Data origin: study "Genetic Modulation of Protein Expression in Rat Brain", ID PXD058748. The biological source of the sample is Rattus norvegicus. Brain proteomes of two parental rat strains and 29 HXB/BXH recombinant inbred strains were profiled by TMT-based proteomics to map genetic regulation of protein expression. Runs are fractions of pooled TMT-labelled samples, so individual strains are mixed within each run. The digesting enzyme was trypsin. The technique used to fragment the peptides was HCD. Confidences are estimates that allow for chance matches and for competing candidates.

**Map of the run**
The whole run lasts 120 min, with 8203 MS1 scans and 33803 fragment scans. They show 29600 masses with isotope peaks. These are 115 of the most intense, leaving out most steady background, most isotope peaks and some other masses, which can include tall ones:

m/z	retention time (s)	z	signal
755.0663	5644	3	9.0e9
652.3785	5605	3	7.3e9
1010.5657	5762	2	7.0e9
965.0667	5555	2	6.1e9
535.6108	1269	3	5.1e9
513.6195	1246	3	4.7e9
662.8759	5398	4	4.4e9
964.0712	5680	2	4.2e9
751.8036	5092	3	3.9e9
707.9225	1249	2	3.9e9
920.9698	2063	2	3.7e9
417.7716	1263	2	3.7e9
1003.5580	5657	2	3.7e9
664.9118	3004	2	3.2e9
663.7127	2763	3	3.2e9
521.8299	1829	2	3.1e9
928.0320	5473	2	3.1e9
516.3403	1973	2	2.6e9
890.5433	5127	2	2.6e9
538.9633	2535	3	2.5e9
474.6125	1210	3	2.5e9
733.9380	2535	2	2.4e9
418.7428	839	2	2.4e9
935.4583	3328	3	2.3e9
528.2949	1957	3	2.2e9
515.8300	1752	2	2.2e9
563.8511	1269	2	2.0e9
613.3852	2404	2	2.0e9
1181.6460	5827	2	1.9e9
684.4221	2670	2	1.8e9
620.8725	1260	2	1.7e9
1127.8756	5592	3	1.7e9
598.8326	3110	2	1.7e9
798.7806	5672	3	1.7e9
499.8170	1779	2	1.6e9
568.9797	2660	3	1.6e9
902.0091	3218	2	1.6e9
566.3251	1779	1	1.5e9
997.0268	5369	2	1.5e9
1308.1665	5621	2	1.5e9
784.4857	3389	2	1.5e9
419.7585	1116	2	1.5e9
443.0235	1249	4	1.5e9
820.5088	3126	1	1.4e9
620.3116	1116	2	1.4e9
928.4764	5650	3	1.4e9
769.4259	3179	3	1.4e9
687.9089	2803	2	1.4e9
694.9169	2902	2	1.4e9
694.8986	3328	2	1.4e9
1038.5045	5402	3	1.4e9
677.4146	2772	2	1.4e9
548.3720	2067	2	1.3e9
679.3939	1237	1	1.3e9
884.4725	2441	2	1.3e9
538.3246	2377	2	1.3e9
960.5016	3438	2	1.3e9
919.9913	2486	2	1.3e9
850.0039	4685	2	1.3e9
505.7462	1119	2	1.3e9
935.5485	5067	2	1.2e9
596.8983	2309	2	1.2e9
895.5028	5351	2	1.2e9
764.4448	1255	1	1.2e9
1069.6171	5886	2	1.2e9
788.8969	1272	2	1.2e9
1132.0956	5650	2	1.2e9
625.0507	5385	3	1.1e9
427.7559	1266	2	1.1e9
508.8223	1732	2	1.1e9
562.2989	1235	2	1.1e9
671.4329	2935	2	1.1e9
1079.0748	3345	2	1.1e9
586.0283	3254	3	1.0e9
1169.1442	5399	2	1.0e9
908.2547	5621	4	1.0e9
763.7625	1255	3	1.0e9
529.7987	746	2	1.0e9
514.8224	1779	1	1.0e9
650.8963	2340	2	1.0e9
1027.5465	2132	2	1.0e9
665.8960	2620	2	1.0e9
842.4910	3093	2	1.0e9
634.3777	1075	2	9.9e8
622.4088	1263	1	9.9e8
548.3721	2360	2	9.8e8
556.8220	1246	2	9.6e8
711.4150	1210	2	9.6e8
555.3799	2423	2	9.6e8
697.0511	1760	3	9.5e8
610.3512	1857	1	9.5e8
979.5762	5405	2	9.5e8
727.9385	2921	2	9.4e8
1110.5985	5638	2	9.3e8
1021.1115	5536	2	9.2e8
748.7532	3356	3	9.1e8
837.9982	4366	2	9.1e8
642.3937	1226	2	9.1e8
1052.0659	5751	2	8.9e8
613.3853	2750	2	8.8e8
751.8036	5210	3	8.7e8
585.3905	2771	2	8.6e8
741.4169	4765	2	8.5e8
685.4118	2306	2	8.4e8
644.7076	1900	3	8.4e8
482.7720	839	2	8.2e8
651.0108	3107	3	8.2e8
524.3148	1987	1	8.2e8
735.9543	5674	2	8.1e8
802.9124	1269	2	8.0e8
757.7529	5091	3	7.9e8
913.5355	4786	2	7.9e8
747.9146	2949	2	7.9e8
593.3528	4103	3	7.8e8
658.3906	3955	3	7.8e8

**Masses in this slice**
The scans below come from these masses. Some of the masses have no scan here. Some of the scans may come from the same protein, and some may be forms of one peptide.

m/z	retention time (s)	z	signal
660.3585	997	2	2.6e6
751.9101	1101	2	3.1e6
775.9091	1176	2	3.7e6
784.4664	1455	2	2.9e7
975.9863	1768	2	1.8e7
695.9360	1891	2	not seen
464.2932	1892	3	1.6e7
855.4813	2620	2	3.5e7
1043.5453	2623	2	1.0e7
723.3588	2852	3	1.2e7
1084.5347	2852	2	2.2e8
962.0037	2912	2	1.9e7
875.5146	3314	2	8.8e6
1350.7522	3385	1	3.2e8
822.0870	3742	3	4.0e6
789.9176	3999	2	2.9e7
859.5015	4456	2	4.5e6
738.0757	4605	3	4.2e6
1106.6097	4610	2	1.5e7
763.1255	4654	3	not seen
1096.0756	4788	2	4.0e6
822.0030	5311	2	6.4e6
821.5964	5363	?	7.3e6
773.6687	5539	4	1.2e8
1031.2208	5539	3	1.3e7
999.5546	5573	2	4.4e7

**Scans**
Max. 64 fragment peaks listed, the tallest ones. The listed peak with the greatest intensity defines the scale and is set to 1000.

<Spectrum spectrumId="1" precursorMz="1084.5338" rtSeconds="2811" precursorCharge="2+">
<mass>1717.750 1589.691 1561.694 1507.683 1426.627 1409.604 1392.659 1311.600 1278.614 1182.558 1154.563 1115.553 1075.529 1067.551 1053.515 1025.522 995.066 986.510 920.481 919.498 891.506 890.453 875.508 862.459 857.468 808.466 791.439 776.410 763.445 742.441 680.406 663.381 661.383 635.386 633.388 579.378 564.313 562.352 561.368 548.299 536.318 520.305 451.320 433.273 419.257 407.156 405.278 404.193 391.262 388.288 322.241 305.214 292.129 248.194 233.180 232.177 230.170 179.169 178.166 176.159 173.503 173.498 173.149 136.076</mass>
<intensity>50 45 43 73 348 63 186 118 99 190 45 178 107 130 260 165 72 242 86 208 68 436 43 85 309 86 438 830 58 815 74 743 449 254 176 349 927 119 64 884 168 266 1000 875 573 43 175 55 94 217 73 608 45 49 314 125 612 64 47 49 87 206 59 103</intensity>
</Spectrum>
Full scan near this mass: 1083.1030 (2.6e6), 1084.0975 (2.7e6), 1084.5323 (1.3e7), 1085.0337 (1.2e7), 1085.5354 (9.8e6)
Call: (tmtpro)-NEIDNYEEDYQK(tmtpro) - firm
Source protein: Spectrin beta chain (Sptbn1, A6JQC5)
Assigned peaks: y1 at 451.320, y2 at 579.378, y3 at 742.441, y4 at 857.468, y5 at 986.510, y6 at 1115.553, y7 at 1278.614, y8 at 1392.659, y9 at 1507.683, b1 at 419.257, b2 at 548.299, b3 at 661.383, b4 at 776.410, b5 at 890.453, b6 at 1053.515, b7 at 1182.558, b8 at 1311.600, b9 at 1426.627, b10 at 1589.691, b11 at 1717.750, y2-H2O at 561.368, y2-NH3 at 562.352, b9-NH3 at 1409.604, a1 at 391.262, a2 at 520.305, a3 at 633.388, a5 at 862.459, a6 at 1025.522, a7 at 1154.563, a10 at 1561.694, prec-H2O++ at 1075.529, YQ internal at 292.129, NYE internal at 407.156, immonium Y at 136.076, cleaved tag at 305.214

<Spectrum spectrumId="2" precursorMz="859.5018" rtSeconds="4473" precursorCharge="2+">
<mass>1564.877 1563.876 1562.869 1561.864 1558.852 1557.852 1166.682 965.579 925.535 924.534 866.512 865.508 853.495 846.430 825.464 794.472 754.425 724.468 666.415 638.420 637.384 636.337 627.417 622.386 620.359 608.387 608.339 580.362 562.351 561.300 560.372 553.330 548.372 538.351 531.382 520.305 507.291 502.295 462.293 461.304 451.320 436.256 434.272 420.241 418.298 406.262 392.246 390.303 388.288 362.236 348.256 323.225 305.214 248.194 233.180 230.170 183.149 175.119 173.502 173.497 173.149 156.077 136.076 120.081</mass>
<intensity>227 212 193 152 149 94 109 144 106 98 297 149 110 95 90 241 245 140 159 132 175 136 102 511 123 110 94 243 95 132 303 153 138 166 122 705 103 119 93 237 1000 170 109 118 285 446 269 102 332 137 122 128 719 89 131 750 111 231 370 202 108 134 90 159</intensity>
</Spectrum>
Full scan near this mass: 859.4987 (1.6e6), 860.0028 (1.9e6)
Call: (tmtpro)-TFLQAVSSEK(tmtpro) - firm
Source protein: Large ribosomal subunit protein mL53 (Mrpl53, B2RYW4)
Assigned peaks: y1 at 451.320, y2 at 580.362, y4 at 754.425, y5 at 853.495, y6 at 924.534, b1 at 406.262, b2 at 553.330, b3 at 666.415, b4 at 794.472, b5 at 865.508, y2-H2O at 562.351, a3 at 638.420, immonium F at 120.081, cleaved tag at 305.214, y6 M+1 at 925.535

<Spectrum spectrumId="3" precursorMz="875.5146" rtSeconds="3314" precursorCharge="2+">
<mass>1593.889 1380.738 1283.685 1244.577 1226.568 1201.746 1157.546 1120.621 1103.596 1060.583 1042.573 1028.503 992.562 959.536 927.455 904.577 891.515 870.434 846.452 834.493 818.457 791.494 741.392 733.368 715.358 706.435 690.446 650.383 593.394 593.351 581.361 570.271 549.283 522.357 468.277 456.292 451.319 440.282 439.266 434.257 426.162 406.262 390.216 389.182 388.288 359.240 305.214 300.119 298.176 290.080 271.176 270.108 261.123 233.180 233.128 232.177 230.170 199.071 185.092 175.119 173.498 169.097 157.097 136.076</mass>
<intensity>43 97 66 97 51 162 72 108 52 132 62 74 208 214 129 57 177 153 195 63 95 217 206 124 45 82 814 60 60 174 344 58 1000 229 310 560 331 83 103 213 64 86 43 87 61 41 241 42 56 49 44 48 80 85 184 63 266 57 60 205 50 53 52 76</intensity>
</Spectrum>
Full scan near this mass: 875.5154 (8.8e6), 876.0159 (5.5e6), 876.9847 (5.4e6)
Call: (tmtpro)-EDPSLLTPAAK(tmtpro) - firm
Source protein: Transcription initiation factor TFIID subunit 11 (Taf11, Q5U1X0)
Assigned peaks: y1 at 451.319, y2 at 522.357, y3 at 593.394, y4 at 690.446, y5 at 791.494, y6 at 904.577, y9 at 1201.746, b1 at 434.257, b2 at 549.283, b4 at 733.368, b5 at 846.452, b6 at 959.536, b7 at 1060.583, y10-NH3++ at 650.383, b4-H2O at 715.358, b7-H2O at 1042.573, a1 at 406.262, a5 at 818.457, PS-CO internal at 157.097, PA internal at 169.097, PS internal at 185.092, PSL internal at 298.176, DPS internal at 300.119, cleaved tag at 305.214

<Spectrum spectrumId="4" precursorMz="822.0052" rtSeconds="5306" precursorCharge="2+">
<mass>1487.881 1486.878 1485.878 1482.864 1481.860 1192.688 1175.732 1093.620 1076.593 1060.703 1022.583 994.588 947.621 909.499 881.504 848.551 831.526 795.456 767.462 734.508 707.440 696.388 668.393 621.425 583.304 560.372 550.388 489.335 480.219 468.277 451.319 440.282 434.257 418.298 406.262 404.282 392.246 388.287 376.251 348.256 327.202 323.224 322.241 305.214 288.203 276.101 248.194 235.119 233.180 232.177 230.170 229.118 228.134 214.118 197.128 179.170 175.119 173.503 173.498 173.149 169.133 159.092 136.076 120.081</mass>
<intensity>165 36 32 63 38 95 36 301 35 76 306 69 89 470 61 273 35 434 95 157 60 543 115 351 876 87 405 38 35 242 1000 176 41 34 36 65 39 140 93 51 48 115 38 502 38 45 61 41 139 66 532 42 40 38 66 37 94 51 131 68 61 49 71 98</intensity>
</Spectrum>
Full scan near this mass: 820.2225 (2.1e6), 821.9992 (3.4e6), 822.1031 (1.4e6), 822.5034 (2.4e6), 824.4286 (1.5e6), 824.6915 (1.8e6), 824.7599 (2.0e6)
Call: (tmtpro)-YDLVNLAVK(tmtpro) - firm
Source protein: Metalloreductase STEAP3 (Steap3, Q5RKL5)
Assigned peaks: y1 at 451.319, y2 at 550.388, y3 at 621.425, y4 at 734.508, y5 at 848.551, y6 at 947.621, y7 at 1060.703, y8 at 1175.732, b1 at 468.277, b2 at 583.304, b3 at 696.388, b4 at 795.456, b5 at 909.499, b6 at 1022.583, b7 at 1093.620, b8 at 1192.688, y5-NH3 at 831.526, b7-NH3 at 1076.593, a1 at 440.282, a3 at 668.393, a4 at 767.462, a5 at 881.504, a6 at 994.588, VN internal at 214.118, NL internal at 228.134, DL internal at 229.118, LVN internal at 327.202, immonium Y at 136.076, cleaved tag at 305.214

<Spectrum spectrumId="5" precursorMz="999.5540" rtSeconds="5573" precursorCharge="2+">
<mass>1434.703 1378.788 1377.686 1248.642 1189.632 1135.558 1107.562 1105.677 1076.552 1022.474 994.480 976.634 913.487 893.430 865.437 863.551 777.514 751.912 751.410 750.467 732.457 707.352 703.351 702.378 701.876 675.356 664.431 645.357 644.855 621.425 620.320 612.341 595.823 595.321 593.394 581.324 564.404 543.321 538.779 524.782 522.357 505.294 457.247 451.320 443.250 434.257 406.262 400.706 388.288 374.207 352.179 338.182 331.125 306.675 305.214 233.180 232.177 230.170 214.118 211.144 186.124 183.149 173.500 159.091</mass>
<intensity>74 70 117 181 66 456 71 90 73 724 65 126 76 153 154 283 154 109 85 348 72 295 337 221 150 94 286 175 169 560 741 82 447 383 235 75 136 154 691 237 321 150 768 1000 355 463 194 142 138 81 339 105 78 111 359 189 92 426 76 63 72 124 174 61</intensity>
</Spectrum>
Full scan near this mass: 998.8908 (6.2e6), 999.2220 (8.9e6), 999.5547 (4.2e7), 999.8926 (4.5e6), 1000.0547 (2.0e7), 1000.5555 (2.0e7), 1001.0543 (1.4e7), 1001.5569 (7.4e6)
Call: (tmtpro)-EADSWEIIEGLK(tmtpro) - firm
Source protein: Oxysterol-binding protein (Osbpl6, A6HMH4)
Assigned peaks: y1 at 451.320, y2 at 564.404, y3 at 621.425, y4 at 750.467, y5 at 863.551, y6 at 976.634, y7 at 1105.677, y9 at 1378.788, b1 at 434.257, b2 at 505.294, b3 at 620.320, b4 at 707.352, b5 at 893.430, b6 at 1022.474, b7 at 1135.558, b8 at 1248.642, b9 at 1377.686, b10 at 1434.703, y4-H2O at 732.457, a1 at 406.262, a5 at 865.437, a6 at 994.480, a7 at 1107.562, immonium W at 159.091, cleaved tag at 305.214

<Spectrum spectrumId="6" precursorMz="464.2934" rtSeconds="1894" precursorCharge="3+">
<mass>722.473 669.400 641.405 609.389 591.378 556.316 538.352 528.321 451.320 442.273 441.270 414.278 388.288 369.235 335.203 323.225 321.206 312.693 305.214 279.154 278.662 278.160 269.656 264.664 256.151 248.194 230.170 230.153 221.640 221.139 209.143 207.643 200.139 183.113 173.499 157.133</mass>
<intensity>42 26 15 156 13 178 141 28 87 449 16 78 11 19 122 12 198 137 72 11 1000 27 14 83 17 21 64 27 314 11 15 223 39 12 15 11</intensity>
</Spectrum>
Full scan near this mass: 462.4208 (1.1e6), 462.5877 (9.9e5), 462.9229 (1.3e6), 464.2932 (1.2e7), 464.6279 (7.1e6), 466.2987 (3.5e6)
Call: (tmtpro)-HNLLASK(tmtpro) - firm
Source protein: Spectrin beta chain (Sptbn1, A6JQC5)
Assigned peaks: y1 at 451.320, y2 at 538.352, y3 at 609.389, y4 at 722.473, b1 at 442.273, b1++ at 221.640, b2 at 556.316, b2++ at 278.662, b3 at 669.400, b3++ at 335.203, y3-H2O at 591.378, b2-H2O++ at 269.656, a1 at 414.278, a2 at 528.321, a3 at 641.405, cleaved tag at 305.214

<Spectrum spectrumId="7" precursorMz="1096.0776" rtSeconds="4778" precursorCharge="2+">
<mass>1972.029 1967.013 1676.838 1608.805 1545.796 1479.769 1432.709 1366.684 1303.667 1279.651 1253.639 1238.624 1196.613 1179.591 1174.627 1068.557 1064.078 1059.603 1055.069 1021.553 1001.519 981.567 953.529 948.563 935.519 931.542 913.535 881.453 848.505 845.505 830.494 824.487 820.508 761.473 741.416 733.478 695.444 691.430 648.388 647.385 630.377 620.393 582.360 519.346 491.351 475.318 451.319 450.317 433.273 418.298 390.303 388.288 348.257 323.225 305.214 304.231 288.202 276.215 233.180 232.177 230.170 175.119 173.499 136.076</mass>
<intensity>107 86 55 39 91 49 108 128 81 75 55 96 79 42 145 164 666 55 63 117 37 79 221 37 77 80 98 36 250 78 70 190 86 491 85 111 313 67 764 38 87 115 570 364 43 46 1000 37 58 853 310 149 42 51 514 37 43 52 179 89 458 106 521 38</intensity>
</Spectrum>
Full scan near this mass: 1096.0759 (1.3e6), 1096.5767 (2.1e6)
Call: (tmtpro)-LTELSM(ox)QDEELMK(tmtpro) - firm
Source protein: Mitochondrial import inner membrane translocase subunit Tim10 (Timm10, P62074)
Assigned peaks: y1 at 451.319, y2 at 582.360, y3 at 695.444, y4 at 824.487, y5 at 953.529, y6 at 1068.557, y7 at 1196.613, b1 at 418.298, b2 at 519.346, b3 at 648.388, b4 at 761.473, b5 at 848.505, b8 at 1238.624, y5-H2O at 935.519, y7-NH3 at 1179.591, y8-CH4SO at 1279.651, y9-CH4SO at 1366.684, y10-CH4SO at 1479.769, y11-CH4SO at 1608.805, b3-H2O at 630.377, b5-H2O at 830.494, b6-CH4SO at 931.542, b7-CH4SO at 1059.603, b8-CH4SO at 1174.627, b9-CH4SO at 1303.667, b10-CH4SO at 1432.709, b11-CH4SO at 1545.796, b12-CH4SO at 1676.838, a1 at 390.303, a2 at 491.351, a3 at 620.393, a4 at 733.478, a5 at 820.508, prec-CH4SO++ at 1064.078, cleaved tag at 305.214

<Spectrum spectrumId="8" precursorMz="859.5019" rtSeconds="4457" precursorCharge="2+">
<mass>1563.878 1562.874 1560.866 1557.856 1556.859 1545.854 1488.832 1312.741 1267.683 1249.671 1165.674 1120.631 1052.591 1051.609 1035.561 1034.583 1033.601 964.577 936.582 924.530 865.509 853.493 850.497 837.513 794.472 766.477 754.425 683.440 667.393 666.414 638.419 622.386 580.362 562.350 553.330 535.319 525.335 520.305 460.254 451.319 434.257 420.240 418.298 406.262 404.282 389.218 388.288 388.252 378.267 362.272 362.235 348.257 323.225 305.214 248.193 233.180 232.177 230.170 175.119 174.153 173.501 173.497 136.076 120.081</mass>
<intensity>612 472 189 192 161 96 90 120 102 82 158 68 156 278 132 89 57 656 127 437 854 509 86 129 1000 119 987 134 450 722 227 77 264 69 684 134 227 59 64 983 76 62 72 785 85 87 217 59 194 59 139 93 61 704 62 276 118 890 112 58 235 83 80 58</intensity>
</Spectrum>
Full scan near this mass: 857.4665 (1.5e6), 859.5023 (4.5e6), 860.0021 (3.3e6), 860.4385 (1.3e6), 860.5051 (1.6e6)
Same precursor as scan 2 and at about the same time. Shared peaks include scan 2's b3, b4, b5, y1, y2, y4, y5 and y6.
Call: (tmtpro)-TFLQAVSSEK(tmtpro) - firm
Source protein: Large ribosomal subunit protein mL53 (Mrpl53, B2RYW4)
Assigned peaks: y1 at 451.319, y2 at 580.362, y3 at 667.393, y4 at 754.425, y5 at 853.493, y6 at 924.530, y7 at 1052.591, y8 at 1165.674, y9 at 1312.741, b1 at 406.262, b2 at 553.330, b3 at 666.414, b4 at 794.472, b5 at 865.509, b6 at 964.577, b7 at 1051.609, b9 at 1267.683, y2-H2O at 562.350, y7-NH3 at 1035.561, b2-H2O at 535.319, b7-H2O at 1033.601, b7-NH3 at 1034.583, b8-H2O at 1120.631, b9-H2O at 1249.671, a1 at 378.267, a2 at 525.335, a3 at 638.419, a4 at 766.477, a5 at 837.513, a6 at 936.582, prec-H2O++ at 850.497, FLQ internal at 389.218, FLQA internal at 460.254, immonium F at 120.081, cleaved tag at 305.214

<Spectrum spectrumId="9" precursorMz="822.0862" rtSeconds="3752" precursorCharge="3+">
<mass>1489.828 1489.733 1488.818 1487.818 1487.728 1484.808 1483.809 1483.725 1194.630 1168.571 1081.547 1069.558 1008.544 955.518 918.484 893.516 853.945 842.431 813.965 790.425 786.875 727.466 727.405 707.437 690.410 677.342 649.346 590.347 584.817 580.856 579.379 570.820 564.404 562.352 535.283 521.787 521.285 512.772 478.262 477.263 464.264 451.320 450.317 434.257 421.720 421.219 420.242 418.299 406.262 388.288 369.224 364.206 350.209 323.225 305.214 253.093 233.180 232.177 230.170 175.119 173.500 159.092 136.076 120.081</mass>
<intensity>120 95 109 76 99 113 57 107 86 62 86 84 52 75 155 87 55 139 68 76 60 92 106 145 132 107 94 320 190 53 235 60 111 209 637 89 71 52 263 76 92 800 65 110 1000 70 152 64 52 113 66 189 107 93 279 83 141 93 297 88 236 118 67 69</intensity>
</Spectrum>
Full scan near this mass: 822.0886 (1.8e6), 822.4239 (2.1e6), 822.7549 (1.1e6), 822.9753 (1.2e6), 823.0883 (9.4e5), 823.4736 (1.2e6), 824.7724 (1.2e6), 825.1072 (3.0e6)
Call: (tmtpro)-DGLHDLNVQC(cam)DWQQK(tmtpro) - firm
Source protein: E3 ubiquitin-protein ligase HERC2 (Herc2, A0A0G2JUC9)
Assigned peaks: y1 at 451.320, y2 at 579.379, y3 at 707.437, y4 at 893.516, y5 at 1008.544, y6 at 1168.571, b1 at 420.242, b2 at 477.263, b3 at 590.347, b4 at 727.405, b4++ at 364.206, b5 at 842.431, b5++ at 421.720, b6 at 955.518, b6++ at 478.262, b7 at 1069.558, b7++ at 535.283, b8++ at 584.817, y3-NH3 at 690.410, a3 at 562.352, HD internal at 253.093, immonium W at 159.092, cleaved tag at 305.214

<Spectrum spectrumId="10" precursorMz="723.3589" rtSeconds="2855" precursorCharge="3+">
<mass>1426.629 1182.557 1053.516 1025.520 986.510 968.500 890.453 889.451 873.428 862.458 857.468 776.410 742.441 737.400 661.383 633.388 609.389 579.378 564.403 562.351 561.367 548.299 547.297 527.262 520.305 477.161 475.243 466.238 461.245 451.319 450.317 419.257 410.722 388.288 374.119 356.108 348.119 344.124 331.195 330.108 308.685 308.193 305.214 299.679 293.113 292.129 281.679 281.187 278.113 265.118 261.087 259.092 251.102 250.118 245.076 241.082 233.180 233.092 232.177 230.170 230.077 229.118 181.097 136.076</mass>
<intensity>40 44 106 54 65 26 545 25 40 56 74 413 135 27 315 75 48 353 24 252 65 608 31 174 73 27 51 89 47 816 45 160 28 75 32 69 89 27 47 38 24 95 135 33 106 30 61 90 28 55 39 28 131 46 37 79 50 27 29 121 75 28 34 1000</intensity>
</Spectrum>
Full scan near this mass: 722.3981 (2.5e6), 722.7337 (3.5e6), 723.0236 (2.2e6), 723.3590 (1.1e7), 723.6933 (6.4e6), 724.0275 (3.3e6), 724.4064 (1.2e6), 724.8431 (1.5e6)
The same neutral mass as scan 1, at another charge. Shared peaks include that scan's b6, b7, b9, y1, y2, y3, y4 and y5.
Call: (tmtpro)-NEIDNYEEDYQK(tmtpro) - firm
Source protein: Spectrin beta chain (Sptbn1, A6JQC5)
Assigned peaks: y1 at 451.319, y2 at 579.378, y3 at 742.441, y4 at 857.468, y5 at 986.510, b1 at 419.257, b2 at 548.299, b3 at 661.383, b4 at 776.410, b5 at 890.453, b6 at 1053.516, b7 at 1182.557, b9 at 1426.629, y2-H2O at 561.367, y2-NH3 at 562.351, y2-NH3++ at 281.679, y5-H2O at 968.500, b5-NH3 at 873.428, a2 at 520.305, a3 at 633.388, a5 at 862.458, a6 at 1025.520, ID internal at 229.118, DN internal at 230.077, EE-H2O internal at 241.082, ED internal at 245.076, NY-CO internal at 250.118, EE internal at 259.092, YE-CO internal at 265.118, NY internal at 278.113, YQ internal at 292.129, YE internal at 293.113, EED-H2O internal at 356.108, EED internal at 374.119, immonium Y at 136.076, cleaved tag at 305.214

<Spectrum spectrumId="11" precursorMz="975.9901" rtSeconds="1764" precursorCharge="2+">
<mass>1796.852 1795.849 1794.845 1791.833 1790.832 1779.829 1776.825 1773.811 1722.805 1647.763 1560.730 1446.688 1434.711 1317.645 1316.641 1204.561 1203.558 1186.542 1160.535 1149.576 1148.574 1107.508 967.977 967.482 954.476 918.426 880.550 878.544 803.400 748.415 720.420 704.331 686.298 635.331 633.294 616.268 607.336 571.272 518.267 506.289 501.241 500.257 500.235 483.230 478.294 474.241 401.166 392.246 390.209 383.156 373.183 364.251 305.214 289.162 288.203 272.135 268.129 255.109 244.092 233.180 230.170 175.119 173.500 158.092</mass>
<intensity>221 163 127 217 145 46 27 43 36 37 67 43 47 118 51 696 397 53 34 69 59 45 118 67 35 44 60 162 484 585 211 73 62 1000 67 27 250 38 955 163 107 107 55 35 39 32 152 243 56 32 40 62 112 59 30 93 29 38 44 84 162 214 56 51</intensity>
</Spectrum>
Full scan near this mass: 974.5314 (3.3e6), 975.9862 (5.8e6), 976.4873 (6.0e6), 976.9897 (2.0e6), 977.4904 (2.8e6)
Call: (tmtpro)-SNEIPSTDVADQTNR - firm
Source protein: BDNF/NT-3 growth factors receptor (Ntrk2, Q63604)
Assigned peaks: y1 at 175.119, y2 at 289.162, y3 at 390.209, y4 at 518.267, y5 at 633.294, y6 at 704.331, y7 at 803.400, y8 at 918.426, y11 at 1203.558, y12 at 1316.641, b1 at 392.246, b2 at 506.289, b3 at 635.331, b4 at 748.415, b8 at 1148.574, y1-NH3 at 158.092, y2-NH3 at 272.135, y3-NH3 at 373.183, y4-H2O at 500.257, y4-NH3 at 501.241, y5-NH3 at 616.268, y11-NH3 at 1186.542, a1 at 364.251, a2 at 478.294, a3 at 607.336, a4 at 720.420, prec-NH3++ at 967.482, NE internal at 244.092, PSTD internal at 401.166, PSTDV internal at 500.235, PSTDVA internal at 571.272, cleaved tag at 305.214, prec-NH3++ M+1 at 967.977, b8 M+1 at 1149.576

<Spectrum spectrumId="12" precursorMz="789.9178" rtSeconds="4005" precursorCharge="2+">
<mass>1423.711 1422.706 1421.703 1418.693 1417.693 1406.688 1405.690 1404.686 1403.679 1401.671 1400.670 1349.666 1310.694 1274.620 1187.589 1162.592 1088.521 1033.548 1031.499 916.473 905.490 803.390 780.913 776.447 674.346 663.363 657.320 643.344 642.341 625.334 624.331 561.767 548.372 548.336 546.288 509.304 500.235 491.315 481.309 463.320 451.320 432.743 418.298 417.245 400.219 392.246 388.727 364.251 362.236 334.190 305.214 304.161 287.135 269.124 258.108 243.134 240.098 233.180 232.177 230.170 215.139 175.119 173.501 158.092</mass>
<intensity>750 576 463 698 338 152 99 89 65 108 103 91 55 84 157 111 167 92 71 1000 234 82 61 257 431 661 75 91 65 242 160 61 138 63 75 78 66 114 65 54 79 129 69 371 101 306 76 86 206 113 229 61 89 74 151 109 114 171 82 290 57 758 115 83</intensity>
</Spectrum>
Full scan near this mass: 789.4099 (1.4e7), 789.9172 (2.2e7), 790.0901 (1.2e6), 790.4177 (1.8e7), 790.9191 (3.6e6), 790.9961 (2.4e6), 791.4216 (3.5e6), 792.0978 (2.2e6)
Call: (tmtpro)-SVGDIEQELER - firm
Source protein: Breakpoint cluster region protein (Bcr, F1LXF1)
Assigned peaks: y1 at 175.119, y2 at 304.161, y3 at 417.245, y4 at 546.288, y5 at 674.346, y6 at 803.390, y7 at 916.473, y8 at 1031.499, y9 at 1088.521, y10 at 1187.589, b1 at 392.246, b2 at 491.315, b3 at 548.336, b4 at 663.363, b5 at 776.447, b6 at 905.490, b7 at 1033.548, b8 at 1162.592, y1-NH3 at 158.092, y2-NH3 at 287.135, y3-NH3 at 400.219, y5-NH3 at 657.320, a1 at 364.251, a2 at 463.320, prec-H2O++ at 780.913, IE-CO internal at 215.139, EQ-H2O internal at 240.098, IE internal at 243.134, EQ internal at 258.108, IEQE internal at 500.235, cleaved tag at 305.214

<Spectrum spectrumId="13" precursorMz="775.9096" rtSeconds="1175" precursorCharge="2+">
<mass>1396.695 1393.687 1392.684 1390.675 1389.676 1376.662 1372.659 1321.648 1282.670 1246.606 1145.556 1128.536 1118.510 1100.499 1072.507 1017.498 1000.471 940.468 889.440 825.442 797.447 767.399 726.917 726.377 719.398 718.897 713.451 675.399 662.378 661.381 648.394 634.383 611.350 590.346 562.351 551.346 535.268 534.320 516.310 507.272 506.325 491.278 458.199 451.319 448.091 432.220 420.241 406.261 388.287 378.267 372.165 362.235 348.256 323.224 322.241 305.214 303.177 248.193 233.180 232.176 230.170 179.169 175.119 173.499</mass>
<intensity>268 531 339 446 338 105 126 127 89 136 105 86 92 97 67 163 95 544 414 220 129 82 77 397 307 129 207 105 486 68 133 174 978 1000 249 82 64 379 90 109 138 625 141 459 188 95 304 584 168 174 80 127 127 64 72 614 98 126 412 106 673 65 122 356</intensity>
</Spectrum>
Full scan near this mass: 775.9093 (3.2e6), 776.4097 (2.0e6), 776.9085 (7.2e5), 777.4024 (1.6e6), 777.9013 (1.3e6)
Call: (tmtpro)-TQQYDC(cam)K(tmtpro) - firm
Source protein: Breakpoint cluster region protein (Bcr, F1LXF1)
Assigned peaks: y1 at 451.319, y2 at 611.350, y3 at 726.377, y4 at 889.440, y5 at 1017.498, y6 at 1145.556, b1 at 406.261, b2 at 534.320, b3 at 662.378, b4 at 825.442, b5 at 940.468, b6 at 1100.499, y5-NH3 at 1000.471, y6-NH3 at 1128.536, b2-H2O at 516.310, a1 at 378.267, a2 at 506.325, a3 at 634.383, a4 at 797.447, a6 at 1072.507, prec-NH3++ at 767.399, cleaved tag at 305.214

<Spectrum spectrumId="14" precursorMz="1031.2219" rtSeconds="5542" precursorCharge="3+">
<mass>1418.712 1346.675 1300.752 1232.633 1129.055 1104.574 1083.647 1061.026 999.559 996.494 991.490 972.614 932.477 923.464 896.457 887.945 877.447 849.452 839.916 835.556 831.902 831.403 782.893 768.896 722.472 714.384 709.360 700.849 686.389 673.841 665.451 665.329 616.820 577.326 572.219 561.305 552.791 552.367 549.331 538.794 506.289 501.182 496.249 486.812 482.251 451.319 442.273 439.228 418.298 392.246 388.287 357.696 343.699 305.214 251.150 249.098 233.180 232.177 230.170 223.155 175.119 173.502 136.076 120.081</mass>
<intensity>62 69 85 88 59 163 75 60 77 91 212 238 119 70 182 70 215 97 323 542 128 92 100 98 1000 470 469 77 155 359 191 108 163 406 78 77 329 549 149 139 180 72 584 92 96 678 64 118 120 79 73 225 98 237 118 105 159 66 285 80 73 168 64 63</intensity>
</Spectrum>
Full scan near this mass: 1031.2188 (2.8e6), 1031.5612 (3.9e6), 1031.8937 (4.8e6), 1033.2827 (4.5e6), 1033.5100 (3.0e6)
Call: (tmtpro)-SNAHYNLQNAFNLAEQHLGLTK(tmtpro) - firm
Source protein: Spectrin beta chain (Sptbn1, A6JQC5)
Assigned peaks: y1 at 451.319, y2 at 552.367, y3 at 665.451, y4 at 722.472, y5 at 835.556, y6 at 972.614, y6++ at 486.812, y9 at 1300.752, b1 at 392.246, b2 at 506.289, b3 at 577.326, b4 at 714.384, b4++ at 357.696, b5 at 877.447, b5++ at 439.228, b6 at 991.490, b6++ at 496.249, b7 at 1104.574, b7++ at 552.791, b8 at 1232.633, b8++ at 616.820, b9 at 1346.675, b9++ at 673.841, b10++ at 709.360, b11++ at 782.893, b12++ at 839.916, b13++ at 896.457, b15++ at 996.494, b17++ at 1129.055, y7-NH3 at 1083.647, b9-NH3++ at 665.329, b10-NH3++ at 700.849, b12-NH3++ at 831.403, b13-NH3++ at 887.945, b14-NH3++ at 923.464, a3 at 549.331, a4 at 686.389, a5 at 849.452, HL-CO internal at 223.155, HL internal at 251.150, immonium F at 120.081, immonium Y at 136.076, cleaved tag at 305.214, b12-NH3++ M+1 at 831.902

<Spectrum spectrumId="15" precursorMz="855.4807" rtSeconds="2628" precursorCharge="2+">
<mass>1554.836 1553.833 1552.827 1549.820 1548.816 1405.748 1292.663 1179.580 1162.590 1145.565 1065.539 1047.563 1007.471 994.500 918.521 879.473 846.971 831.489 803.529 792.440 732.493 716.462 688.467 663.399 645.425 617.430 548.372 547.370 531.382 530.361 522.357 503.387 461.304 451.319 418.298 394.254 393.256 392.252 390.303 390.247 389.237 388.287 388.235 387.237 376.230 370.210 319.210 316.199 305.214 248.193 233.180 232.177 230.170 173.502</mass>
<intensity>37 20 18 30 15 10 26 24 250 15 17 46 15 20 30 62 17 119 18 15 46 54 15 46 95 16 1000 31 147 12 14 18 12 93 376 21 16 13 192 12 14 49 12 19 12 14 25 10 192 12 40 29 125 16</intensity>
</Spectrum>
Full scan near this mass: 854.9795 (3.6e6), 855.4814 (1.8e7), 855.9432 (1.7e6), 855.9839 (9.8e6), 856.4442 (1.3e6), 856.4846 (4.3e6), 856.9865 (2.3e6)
Call: (tmtpro)-IINADSEDPK(tmtpro) - firm
Source protein: 26S proteasome regulatory subunit 7 (Psmc2, Q63347)
Assigned peaks: y1 at 451.319, y2 at 548.372, y3 at 663.399, y4 at 792.440, y5 at 879.473, y6 at 994.500, y7 at 1065.539, y8 at 1179.580, y9 at 1292.663, b1 at 418.298, b2 at 531.382, b3 at 645.425, b4 at 716.462, b5 at 831.489, b6 at 918.521, b7 at 1047.563, b8 at 1162.590, y2-H2O at 530.361, b8-NH3 at 1145.565, a1 at 390.303, a2 at 503.387, a3 at 617.430, a4 at 688.467, prec-NH3++ at 846.971, cleaved tag at 305.214

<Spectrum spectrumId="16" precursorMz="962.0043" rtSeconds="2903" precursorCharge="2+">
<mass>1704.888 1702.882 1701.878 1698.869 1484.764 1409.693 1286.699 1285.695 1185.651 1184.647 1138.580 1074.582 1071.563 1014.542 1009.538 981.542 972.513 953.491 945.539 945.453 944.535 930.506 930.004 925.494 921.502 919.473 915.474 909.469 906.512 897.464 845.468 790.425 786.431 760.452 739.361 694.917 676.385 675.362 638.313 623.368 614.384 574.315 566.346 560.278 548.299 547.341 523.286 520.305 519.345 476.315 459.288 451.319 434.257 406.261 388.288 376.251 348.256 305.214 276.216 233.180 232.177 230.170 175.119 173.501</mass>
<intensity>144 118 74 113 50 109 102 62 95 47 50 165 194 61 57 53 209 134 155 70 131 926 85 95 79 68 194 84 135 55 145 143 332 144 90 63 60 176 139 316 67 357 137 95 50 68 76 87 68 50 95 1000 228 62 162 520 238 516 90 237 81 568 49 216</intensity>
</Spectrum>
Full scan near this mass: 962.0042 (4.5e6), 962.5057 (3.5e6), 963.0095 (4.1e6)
Call: (tmtpro)-AM(ox)DTLGVEYGDK(tmtpro) - firm
Source protein: Guanine nucleotide-binding protein G(o) subunit alpha (Gnao1, P59215)
Assigned peaks: y1 at 451.319, y2 at 566.346, y3 at 623.368, y4 at 786.431, y5 at 915.474, y6 at 1014.542, y7 at 1071.563, y8 at 1184.647, y9 at 1285.695, b1 at 376.251, b2 at 523.286, b3 at 638.313, b4 at 739.361, b6 at 909.469, y5-H2O at 897.464, b2-CH4SO at 459.288, b3-CH4SO at 574.315, b4-CH4SO at 675.362, b6-CH4SO at 845.468, b7-CH4SO at 944.535, a1 at 348.256, prec-CH4SO++ at 930.004, prec-NH3++ at 953.491, cleaved tag at 305.214, b7-CH4SO M+1 at 945.539

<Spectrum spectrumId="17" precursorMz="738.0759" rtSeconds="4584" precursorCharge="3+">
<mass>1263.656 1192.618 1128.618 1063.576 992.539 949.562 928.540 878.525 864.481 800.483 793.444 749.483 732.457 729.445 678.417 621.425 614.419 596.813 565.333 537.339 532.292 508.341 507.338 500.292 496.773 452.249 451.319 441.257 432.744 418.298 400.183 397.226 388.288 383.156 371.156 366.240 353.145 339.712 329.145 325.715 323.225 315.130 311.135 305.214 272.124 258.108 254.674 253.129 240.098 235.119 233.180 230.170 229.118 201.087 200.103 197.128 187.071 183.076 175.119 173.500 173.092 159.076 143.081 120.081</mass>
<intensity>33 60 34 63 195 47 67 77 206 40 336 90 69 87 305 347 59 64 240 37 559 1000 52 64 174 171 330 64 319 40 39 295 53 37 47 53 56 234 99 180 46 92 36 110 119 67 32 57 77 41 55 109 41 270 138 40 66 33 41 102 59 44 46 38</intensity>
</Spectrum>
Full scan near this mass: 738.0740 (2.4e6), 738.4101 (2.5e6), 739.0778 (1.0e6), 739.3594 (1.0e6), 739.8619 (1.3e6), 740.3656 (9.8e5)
Call: (tmtpro)-M(ox)LIDAQAEAAEQLGK(tmtpro) - firm
Source protein: Rap1 GTPase-GDP dissociation stimulator 1 (Rap1gds1, A0A0G2K1D2)
Assigned peaks: y1 at 451.319, y2 at 508.341, y2++ at 254.674, y3 at 621.425, y4 at 749.483, y5 at 878.525, y6 at 949.562, b1 at 452.249, b2 at 565.333, b3 at 678.417, b4 at 793.444, b5 at 864.481, b6 at 992.539, b7 at 1063.576, b8 at 1192.618, b9 at 1263.656, y4-NH3 at 732.457, b3-CH4SO at 614.419, b4-CH4SO at 729.445, b5-CH4SO at 800.483, b6-CH4SO at 928.540, b8-CH4SO at 1128.618, a2 at 537.339, AA internal at 143.081, DA-CO internal at 159.076, AE-CO internal at 173.092, AE-H2O internal at 183.076, DA internal at 187.071, AQ internal at 200.103, AE internal at 201.087, ID internal at 229.118, EQ-H2O internal at 240.098, EQ internal at 258.108, AEA internal at 272.124, QAE-H2O internal at 311.135, DAQ internal at 315.130, QAE internal at 329.145, AQAE internal at 400.183, cleaved tag at 305.214

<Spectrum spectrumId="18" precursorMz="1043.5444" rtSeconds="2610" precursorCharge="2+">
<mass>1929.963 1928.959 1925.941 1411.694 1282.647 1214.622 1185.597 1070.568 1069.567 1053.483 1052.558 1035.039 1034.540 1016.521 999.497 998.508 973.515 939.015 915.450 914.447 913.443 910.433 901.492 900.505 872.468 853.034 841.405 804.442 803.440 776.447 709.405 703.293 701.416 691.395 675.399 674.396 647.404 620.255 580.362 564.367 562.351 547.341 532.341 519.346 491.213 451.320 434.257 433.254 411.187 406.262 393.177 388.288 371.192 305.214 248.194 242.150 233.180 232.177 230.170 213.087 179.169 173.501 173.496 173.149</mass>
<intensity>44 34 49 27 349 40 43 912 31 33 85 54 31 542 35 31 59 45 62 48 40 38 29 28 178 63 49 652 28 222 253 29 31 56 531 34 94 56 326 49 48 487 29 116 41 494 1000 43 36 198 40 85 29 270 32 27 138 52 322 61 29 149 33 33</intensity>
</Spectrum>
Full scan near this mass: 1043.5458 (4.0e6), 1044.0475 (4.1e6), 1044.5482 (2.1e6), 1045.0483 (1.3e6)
Call: (tmtpro)-EIQEPDPTYEEK(tmtpro) - firm
Source protein: SWI/SNF related, matrix associated, actin dependent regulator of chromatin, subfamily a, member 5 (Smarca5, A0A8I5ZQQ5)
Assigned peaks: y1 at 451.320, y2 at 580.362, y3 at 709.405, y4 at 872.468, y5 at 973.515, y6 at 1070.568, y7 at 1185.597, y8 at 1282.647, y9 at 1411.694, b1 at 434.257, b2 at 547.341, b3 at 675.399, b4 at 804.442, b5 at 901.492, b6 at 1016.521, b8 at 1214.622, y2-H2O at 562.351, y3-H2O at 691.395, y6-H2O at 1052.558, b6-H2O at 998.508, b6-NH3 at 999.497, a1 at 406.262, a2 at 519.346, a3 at 647.404, a4 at 776.447, prec-H2O++ at 1034.540, prec-NH3++ at 1035.039, PD internal at 213.087, IQ internal at 242.150, IQE internal at 371.192, PDPT internal at 411.187, PTYE internal at 491.213, PTYEE internal at 620.255, PDPTYE internal at 703.293, cleaved tag at 305.214

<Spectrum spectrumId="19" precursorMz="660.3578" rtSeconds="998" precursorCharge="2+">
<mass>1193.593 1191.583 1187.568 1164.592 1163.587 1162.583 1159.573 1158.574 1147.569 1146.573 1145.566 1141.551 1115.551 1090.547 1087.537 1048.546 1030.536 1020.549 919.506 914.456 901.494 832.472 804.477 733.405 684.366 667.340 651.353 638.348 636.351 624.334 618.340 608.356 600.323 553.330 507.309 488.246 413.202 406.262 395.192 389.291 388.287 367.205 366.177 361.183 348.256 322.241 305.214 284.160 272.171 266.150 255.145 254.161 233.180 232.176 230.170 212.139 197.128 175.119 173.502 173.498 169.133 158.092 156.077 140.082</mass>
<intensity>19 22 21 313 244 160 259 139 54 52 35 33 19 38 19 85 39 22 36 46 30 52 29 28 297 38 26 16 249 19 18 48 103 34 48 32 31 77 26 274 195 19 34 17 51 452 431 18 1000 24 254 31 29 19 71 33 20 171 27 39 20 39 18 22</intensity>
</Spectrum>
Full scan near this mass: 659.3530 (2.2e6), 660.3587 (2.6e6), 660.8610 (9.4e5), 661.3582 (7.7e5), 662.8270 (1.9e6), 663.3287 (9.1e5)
Call: (tmtpro)-TTEPVSEPR - firm
Source protein: SH2B adapter protein 2 (Sh2b2, Q9Z200)
Assigned peaks: y1 at 175.119, y2 at 272.171, y4 at 488.246, y6 at 684.366, y8 at 914.456, b1 at 406.262, b2 at 507.309, b3 at 636.351, b4 at 733.405, b5 at 832.472, b6 at 919.506, b7 at 1048.546, y1-NH3 at 158.092, y2-H2O at 254.161, y2-NH3 at 255.145, y6-NH3 at 667.340, b3-H2O at 618.340, b6-H2O at 901.494, b7-H2O at 1030.536, a3 at 608.356, a5 at 804.477, a7 at 1020.549, prec-H2O++ at 651.353, PV-CO internal at 169.133, PV internal at 197.128, PVS-H2O internal at 266.150, PVS internal at 284.160, EPVS internal at 413.202, cleaved tag at 305.214

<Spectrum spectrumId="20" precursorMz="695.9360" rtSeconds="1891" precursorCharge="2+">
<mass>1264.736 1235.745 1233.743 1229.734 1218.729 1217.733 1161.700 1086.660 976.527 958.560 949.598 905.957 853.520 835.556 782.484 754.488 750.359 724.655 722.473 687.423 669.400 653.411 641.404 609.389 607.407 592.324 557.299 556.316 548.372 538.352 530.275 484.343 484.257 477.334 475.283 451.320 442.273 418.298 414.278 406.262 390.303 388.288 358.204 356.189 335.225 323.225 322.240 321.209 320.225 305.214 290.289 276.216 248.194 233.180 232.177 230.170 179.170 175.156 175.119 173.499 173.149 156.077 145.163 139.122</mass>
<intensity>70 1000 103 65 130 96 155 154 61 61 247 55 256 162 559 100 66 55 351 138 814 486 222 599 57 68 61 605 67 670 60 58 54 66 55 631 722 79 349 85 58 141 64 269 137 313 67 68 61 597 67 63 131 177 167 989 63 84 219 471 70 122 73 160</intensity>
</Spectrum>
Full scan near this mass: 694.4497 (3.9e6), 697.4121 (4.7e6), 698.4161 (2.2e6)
The same neutral mass as scan 6, at another charge and at about the same time. Recurring here: scan 6's b1, b2, b3, y1, y2, y3 and y4.
Call: (tmtpro)-HNLLASK(tmtpro) - firm
Source protein: Spectrin beta chain (Sptbn1, A6JQC5)
Assigned peaks: y1 at 451.320, y2 at 538.352, y3 at 609.389, y4 at 722.473, y5 at 835.556, y6 at 949.598, b1 at 442.273, b2 at 556.316, b3 at 669.400, b4 at 782.484, b5 at 853.520, a1 at 414.278, a3 at 641.404, a4 at 754.488, prec-NH3++ at 687.423, cleaved tag at 305.214

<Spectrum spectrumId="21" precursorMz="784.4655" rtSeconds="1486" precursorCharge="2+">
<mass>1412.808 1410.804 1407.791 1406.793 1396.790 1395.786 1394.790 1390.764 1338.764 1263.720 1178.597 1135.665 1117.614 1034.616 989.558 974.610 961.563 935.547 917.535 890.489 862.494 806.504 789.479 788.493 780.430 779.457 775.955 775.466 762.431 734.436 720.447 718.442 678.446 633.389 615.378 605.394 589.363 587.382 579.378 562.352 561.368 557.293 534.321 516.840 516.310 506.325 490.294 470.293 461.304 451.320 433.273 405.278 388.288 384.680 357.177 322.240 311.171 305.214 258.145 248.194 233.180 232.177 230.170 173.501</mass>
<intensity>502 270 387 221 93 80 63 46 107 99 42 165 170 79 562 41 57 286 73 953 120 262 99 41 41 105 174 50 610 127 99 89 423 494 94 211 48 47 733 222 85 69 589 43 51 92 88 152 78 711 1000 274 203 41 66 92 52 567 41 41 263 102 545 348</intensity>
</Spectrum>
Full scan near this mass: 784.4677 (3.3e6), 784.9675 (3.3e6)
Call: (tmtpro)-QTVEQVQK(tmtpro) - firm
Source protein: PHD finger protein 24 (Phf24, A0A8I6GMB9)
Assigned peaks: y1 at 451.320, y2 at 579.378, y3 at 678.446, y4 at 806.504, y5 at 935.547, y6 at 1034.616, y7 at 1135.665, b1 at 433.273, b2 at 534.321, b3 at 633.389, b4 at 762.431, b5 at 890.489, b6 at 989.558, b7 at 1117.614, y2-H2O at 561.368, y2-NH3 at 562.352, y4-H2O at 788.493, y4-NH3 at 789.479, y5-H2O at 917.535, b2-H2O at 516.310, b3-H2O at 615.378, a1 at 405.278, a2 at 506.325, a3 at 605.394, a4 at 734.436, a5 at 862.494, a6 at 961.563, prec-H2O++ at 775.466, prec-NH3++ at 775.955, VEQ internal at 357.177, cleaved tag at 305.214

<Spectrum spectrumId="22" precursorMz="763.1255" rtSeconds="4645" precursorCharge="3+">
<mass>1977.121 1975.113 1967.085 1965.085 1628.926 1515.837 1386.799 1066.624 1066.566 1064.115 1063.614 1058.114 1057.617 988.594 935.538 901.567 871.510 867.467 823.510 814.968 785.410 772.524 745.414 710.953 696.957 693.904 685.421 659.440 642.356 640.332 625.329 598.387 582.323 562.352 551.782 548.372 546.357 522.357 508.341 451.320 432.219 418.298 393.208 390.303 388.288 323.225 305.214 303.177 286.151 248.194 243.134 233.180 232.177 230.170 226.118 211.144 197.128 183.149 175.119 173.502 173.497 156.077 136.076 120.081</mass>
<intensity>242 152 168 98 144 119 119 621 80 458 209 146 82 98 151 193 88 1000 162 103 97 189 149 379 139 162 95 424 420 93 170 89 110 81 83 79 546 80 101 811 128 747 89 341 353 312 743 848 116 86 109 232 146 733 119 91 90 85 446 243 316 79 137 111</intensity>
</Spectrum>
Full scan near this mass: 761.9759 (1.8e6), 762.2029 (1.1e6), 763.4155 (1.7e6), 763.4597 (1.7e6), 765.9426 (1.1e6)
Call: (tmtpro)-LQILESK(tmtpro)PQPLEQR - firm
Source protein: RCG33875, isoform CRA_b (Acbd4, A6HJP7)
Assigned peaks: y1 at 175.119, y2 at 303.177, y3 at 432.219, y5 at 642.356, y7 at 867.467, y9 at 1386.799, y9++ at 693.904, y10 at 1515.837, y11 at 1628.926, y11++ at 814.968, y12++ at 871.510, y13++ at 935.538, b1 at 418.298, b2 at 546.357, b3 at 659.440, b4 at 772.524, b5 at 901.567, b6 at 988.594, b7++ at 710.953, b9++ at 823.510, y2-NH3 at 286.151, y5-NH3 at 625.329, a1 at 390.303, PL-CO internal at 183.149, PL internal at 211.144, PQ internal at 226.118, LE internal at 243.134, cleaved tag at 305.214

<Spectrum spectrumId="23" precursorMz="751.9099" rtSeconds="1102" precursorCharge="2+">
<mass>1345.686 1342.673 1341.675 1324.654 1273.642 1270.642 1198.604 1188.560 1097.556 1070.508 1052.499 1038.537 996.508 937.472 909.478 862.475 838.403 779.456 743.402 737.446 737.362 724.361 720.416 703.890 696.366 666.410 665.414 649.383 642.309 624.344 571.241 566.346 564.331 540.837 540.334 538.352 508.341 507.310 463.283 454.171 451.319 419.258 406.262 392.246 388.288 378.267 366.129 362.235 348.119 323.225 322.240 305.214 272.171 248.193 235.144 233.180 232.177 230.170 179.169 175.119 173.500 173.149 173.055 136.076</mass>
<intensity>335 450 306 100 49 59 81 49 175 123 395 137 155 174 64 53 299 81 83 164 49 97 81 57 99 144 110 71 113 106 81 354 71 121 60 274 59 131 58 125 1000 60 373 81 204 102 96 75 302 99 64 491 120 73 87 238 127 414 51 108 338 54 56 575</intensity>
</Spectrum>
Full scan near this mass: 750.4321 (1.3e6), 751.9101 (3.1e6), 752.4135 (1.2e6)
Call: (tmtpro)-TTGC(cam)NVDK(tmtpro) - firm
Source protein: Nuclear factor of activated T-cells 5 (Nfat5, D3ZGB1)
Assigned peaks: y1 at 451.319, y2 at 566.346, y3 at 665.414, y4 at 779.456, y6 at 996.508, y7 at 1097.556, b1 at 406.262, b2 at 507.310, b3 at 564.331, b4 at 724.361, b5 at 838.403, b6 at 937.472, b7 at 1052.499, a1 at 378.267, a4 at 696.366, a6 at 909.478, prec-NH3++ at 743.402, cleaved tag at 305.214

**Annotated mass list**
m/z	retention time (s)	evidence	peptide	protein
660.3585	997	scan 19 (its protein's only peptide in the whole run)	(tmtpro)-TTEPVSEPR	Sh2b2 (rests on one peptide)
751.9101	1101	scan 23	(tmtpro)-TTGC(cam)NVDK(tmtpro)	Nfat5
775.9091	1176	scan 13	(tmtpro)-TQQYDC(cam)K(tmtpro)	Bcr
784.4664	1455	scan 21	(tmtpro)-QTVEQVQK(tmtpro)	Phf24
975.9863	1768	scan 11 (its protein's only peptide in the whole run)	(tmtpro)-SNEIPSTDVADQTNR	Ntrk2 (rests on one peptide)
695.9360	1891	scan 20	(tmtpro)-HNLLASK(tmtpro)	Sptbn1
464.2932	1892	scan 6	(tmtpro)-HNLLASK(tmtpro)	Sptbn1
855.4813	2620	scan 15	(tmtpro)-IINADSEDPK(tmtpro)	Psmc2
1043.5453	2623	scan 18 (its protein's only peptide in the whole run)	(tmtpro)-EIQEPDPTYEEK(tmtpro)	Smarca5 (rests on one peptide)
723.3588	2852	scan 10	(tmtpro)-NEIDNYEEDYQK(tmtpro)	Sptbn1
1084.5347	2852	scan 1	(tmtpro)-NEIDNYEEDYQK(tmtpro)	Sptbn1
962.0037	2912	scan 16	(tmtpro)-AM(ox)DTLGVEYGDK(tmtpro)	Gnao1
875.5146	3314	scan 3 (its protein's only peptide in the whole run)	(tmtpro)-EDPSLLTPAAK(tmtpro)	Taf11 (rests on one peptide)
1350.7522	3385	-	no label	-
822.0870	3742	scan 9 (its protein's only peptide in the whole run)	(tmtpro)-DGLHDLNVQC(cam)DWQQK(tmtpro)	Herc2 (rests on one peptide)
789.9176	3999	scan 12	(tmtpro)-SVGDIEQELER	Bcr
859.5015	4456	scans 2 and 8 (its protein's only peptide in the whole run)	(tmtpro)-TFLQAVSSEK(tmtpro)	Mrpl53 (rests on one peptide)
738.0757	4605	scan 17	(tmtpro)-M(ox)LIDAQAEAAEQLGK(tmtpro)	Rap1gds1
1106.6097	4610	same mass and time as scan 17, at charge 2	(tmtpro)-M(ox)LIDAQAEAAEQLGK(tmtpro)	Rap1gds1
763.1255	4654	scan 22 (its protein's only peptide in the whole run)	(tmtpro)-LQILESK(tmtpro)PQPLEQR	Acbd4 (rests on one peptide)
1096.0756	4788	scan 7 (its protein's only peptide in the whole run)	(tmtpro)-LTELSM(ox)QDEELMK(tmtpro)	Timm10 (rests on one peptide)
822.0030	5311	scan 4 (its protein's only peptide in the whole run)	(tmtpro)-YDLVNLAVK(tmtpro)	Steap3 (rests on one peptide)
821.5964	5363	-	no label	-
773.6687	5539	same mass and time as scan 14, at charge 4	(tmtpro)-SNAHYNLQNAFNLAEQHLGLTK(tmtpro)	Sptbn1
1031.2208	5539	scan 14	(tmtpro)-SNAHYNLQNAFNLAEQHLGLTK(tmtpro)	Sptbn1
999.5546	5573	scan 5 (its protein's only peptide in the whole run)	(tmtpro)-EADSWEIIEGLK(tmtpro)	Osbpl6 (rests on one peptide)

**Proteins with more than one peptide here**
- Scans 1, 6, 10, 14 and 20: 3 peptides of Spectrin beta chain (Sptbn1, A6JQC5). These scans cover residues 228-249, 1109-1120 and 1479-1485 of its 2363 residues.
- Scans 12 and 13: 2 peptides of Breakpoint cluster region protein (Bcr, F1LXF1). These scans cover residues 27-37 and 747-753 of its 1270 residues.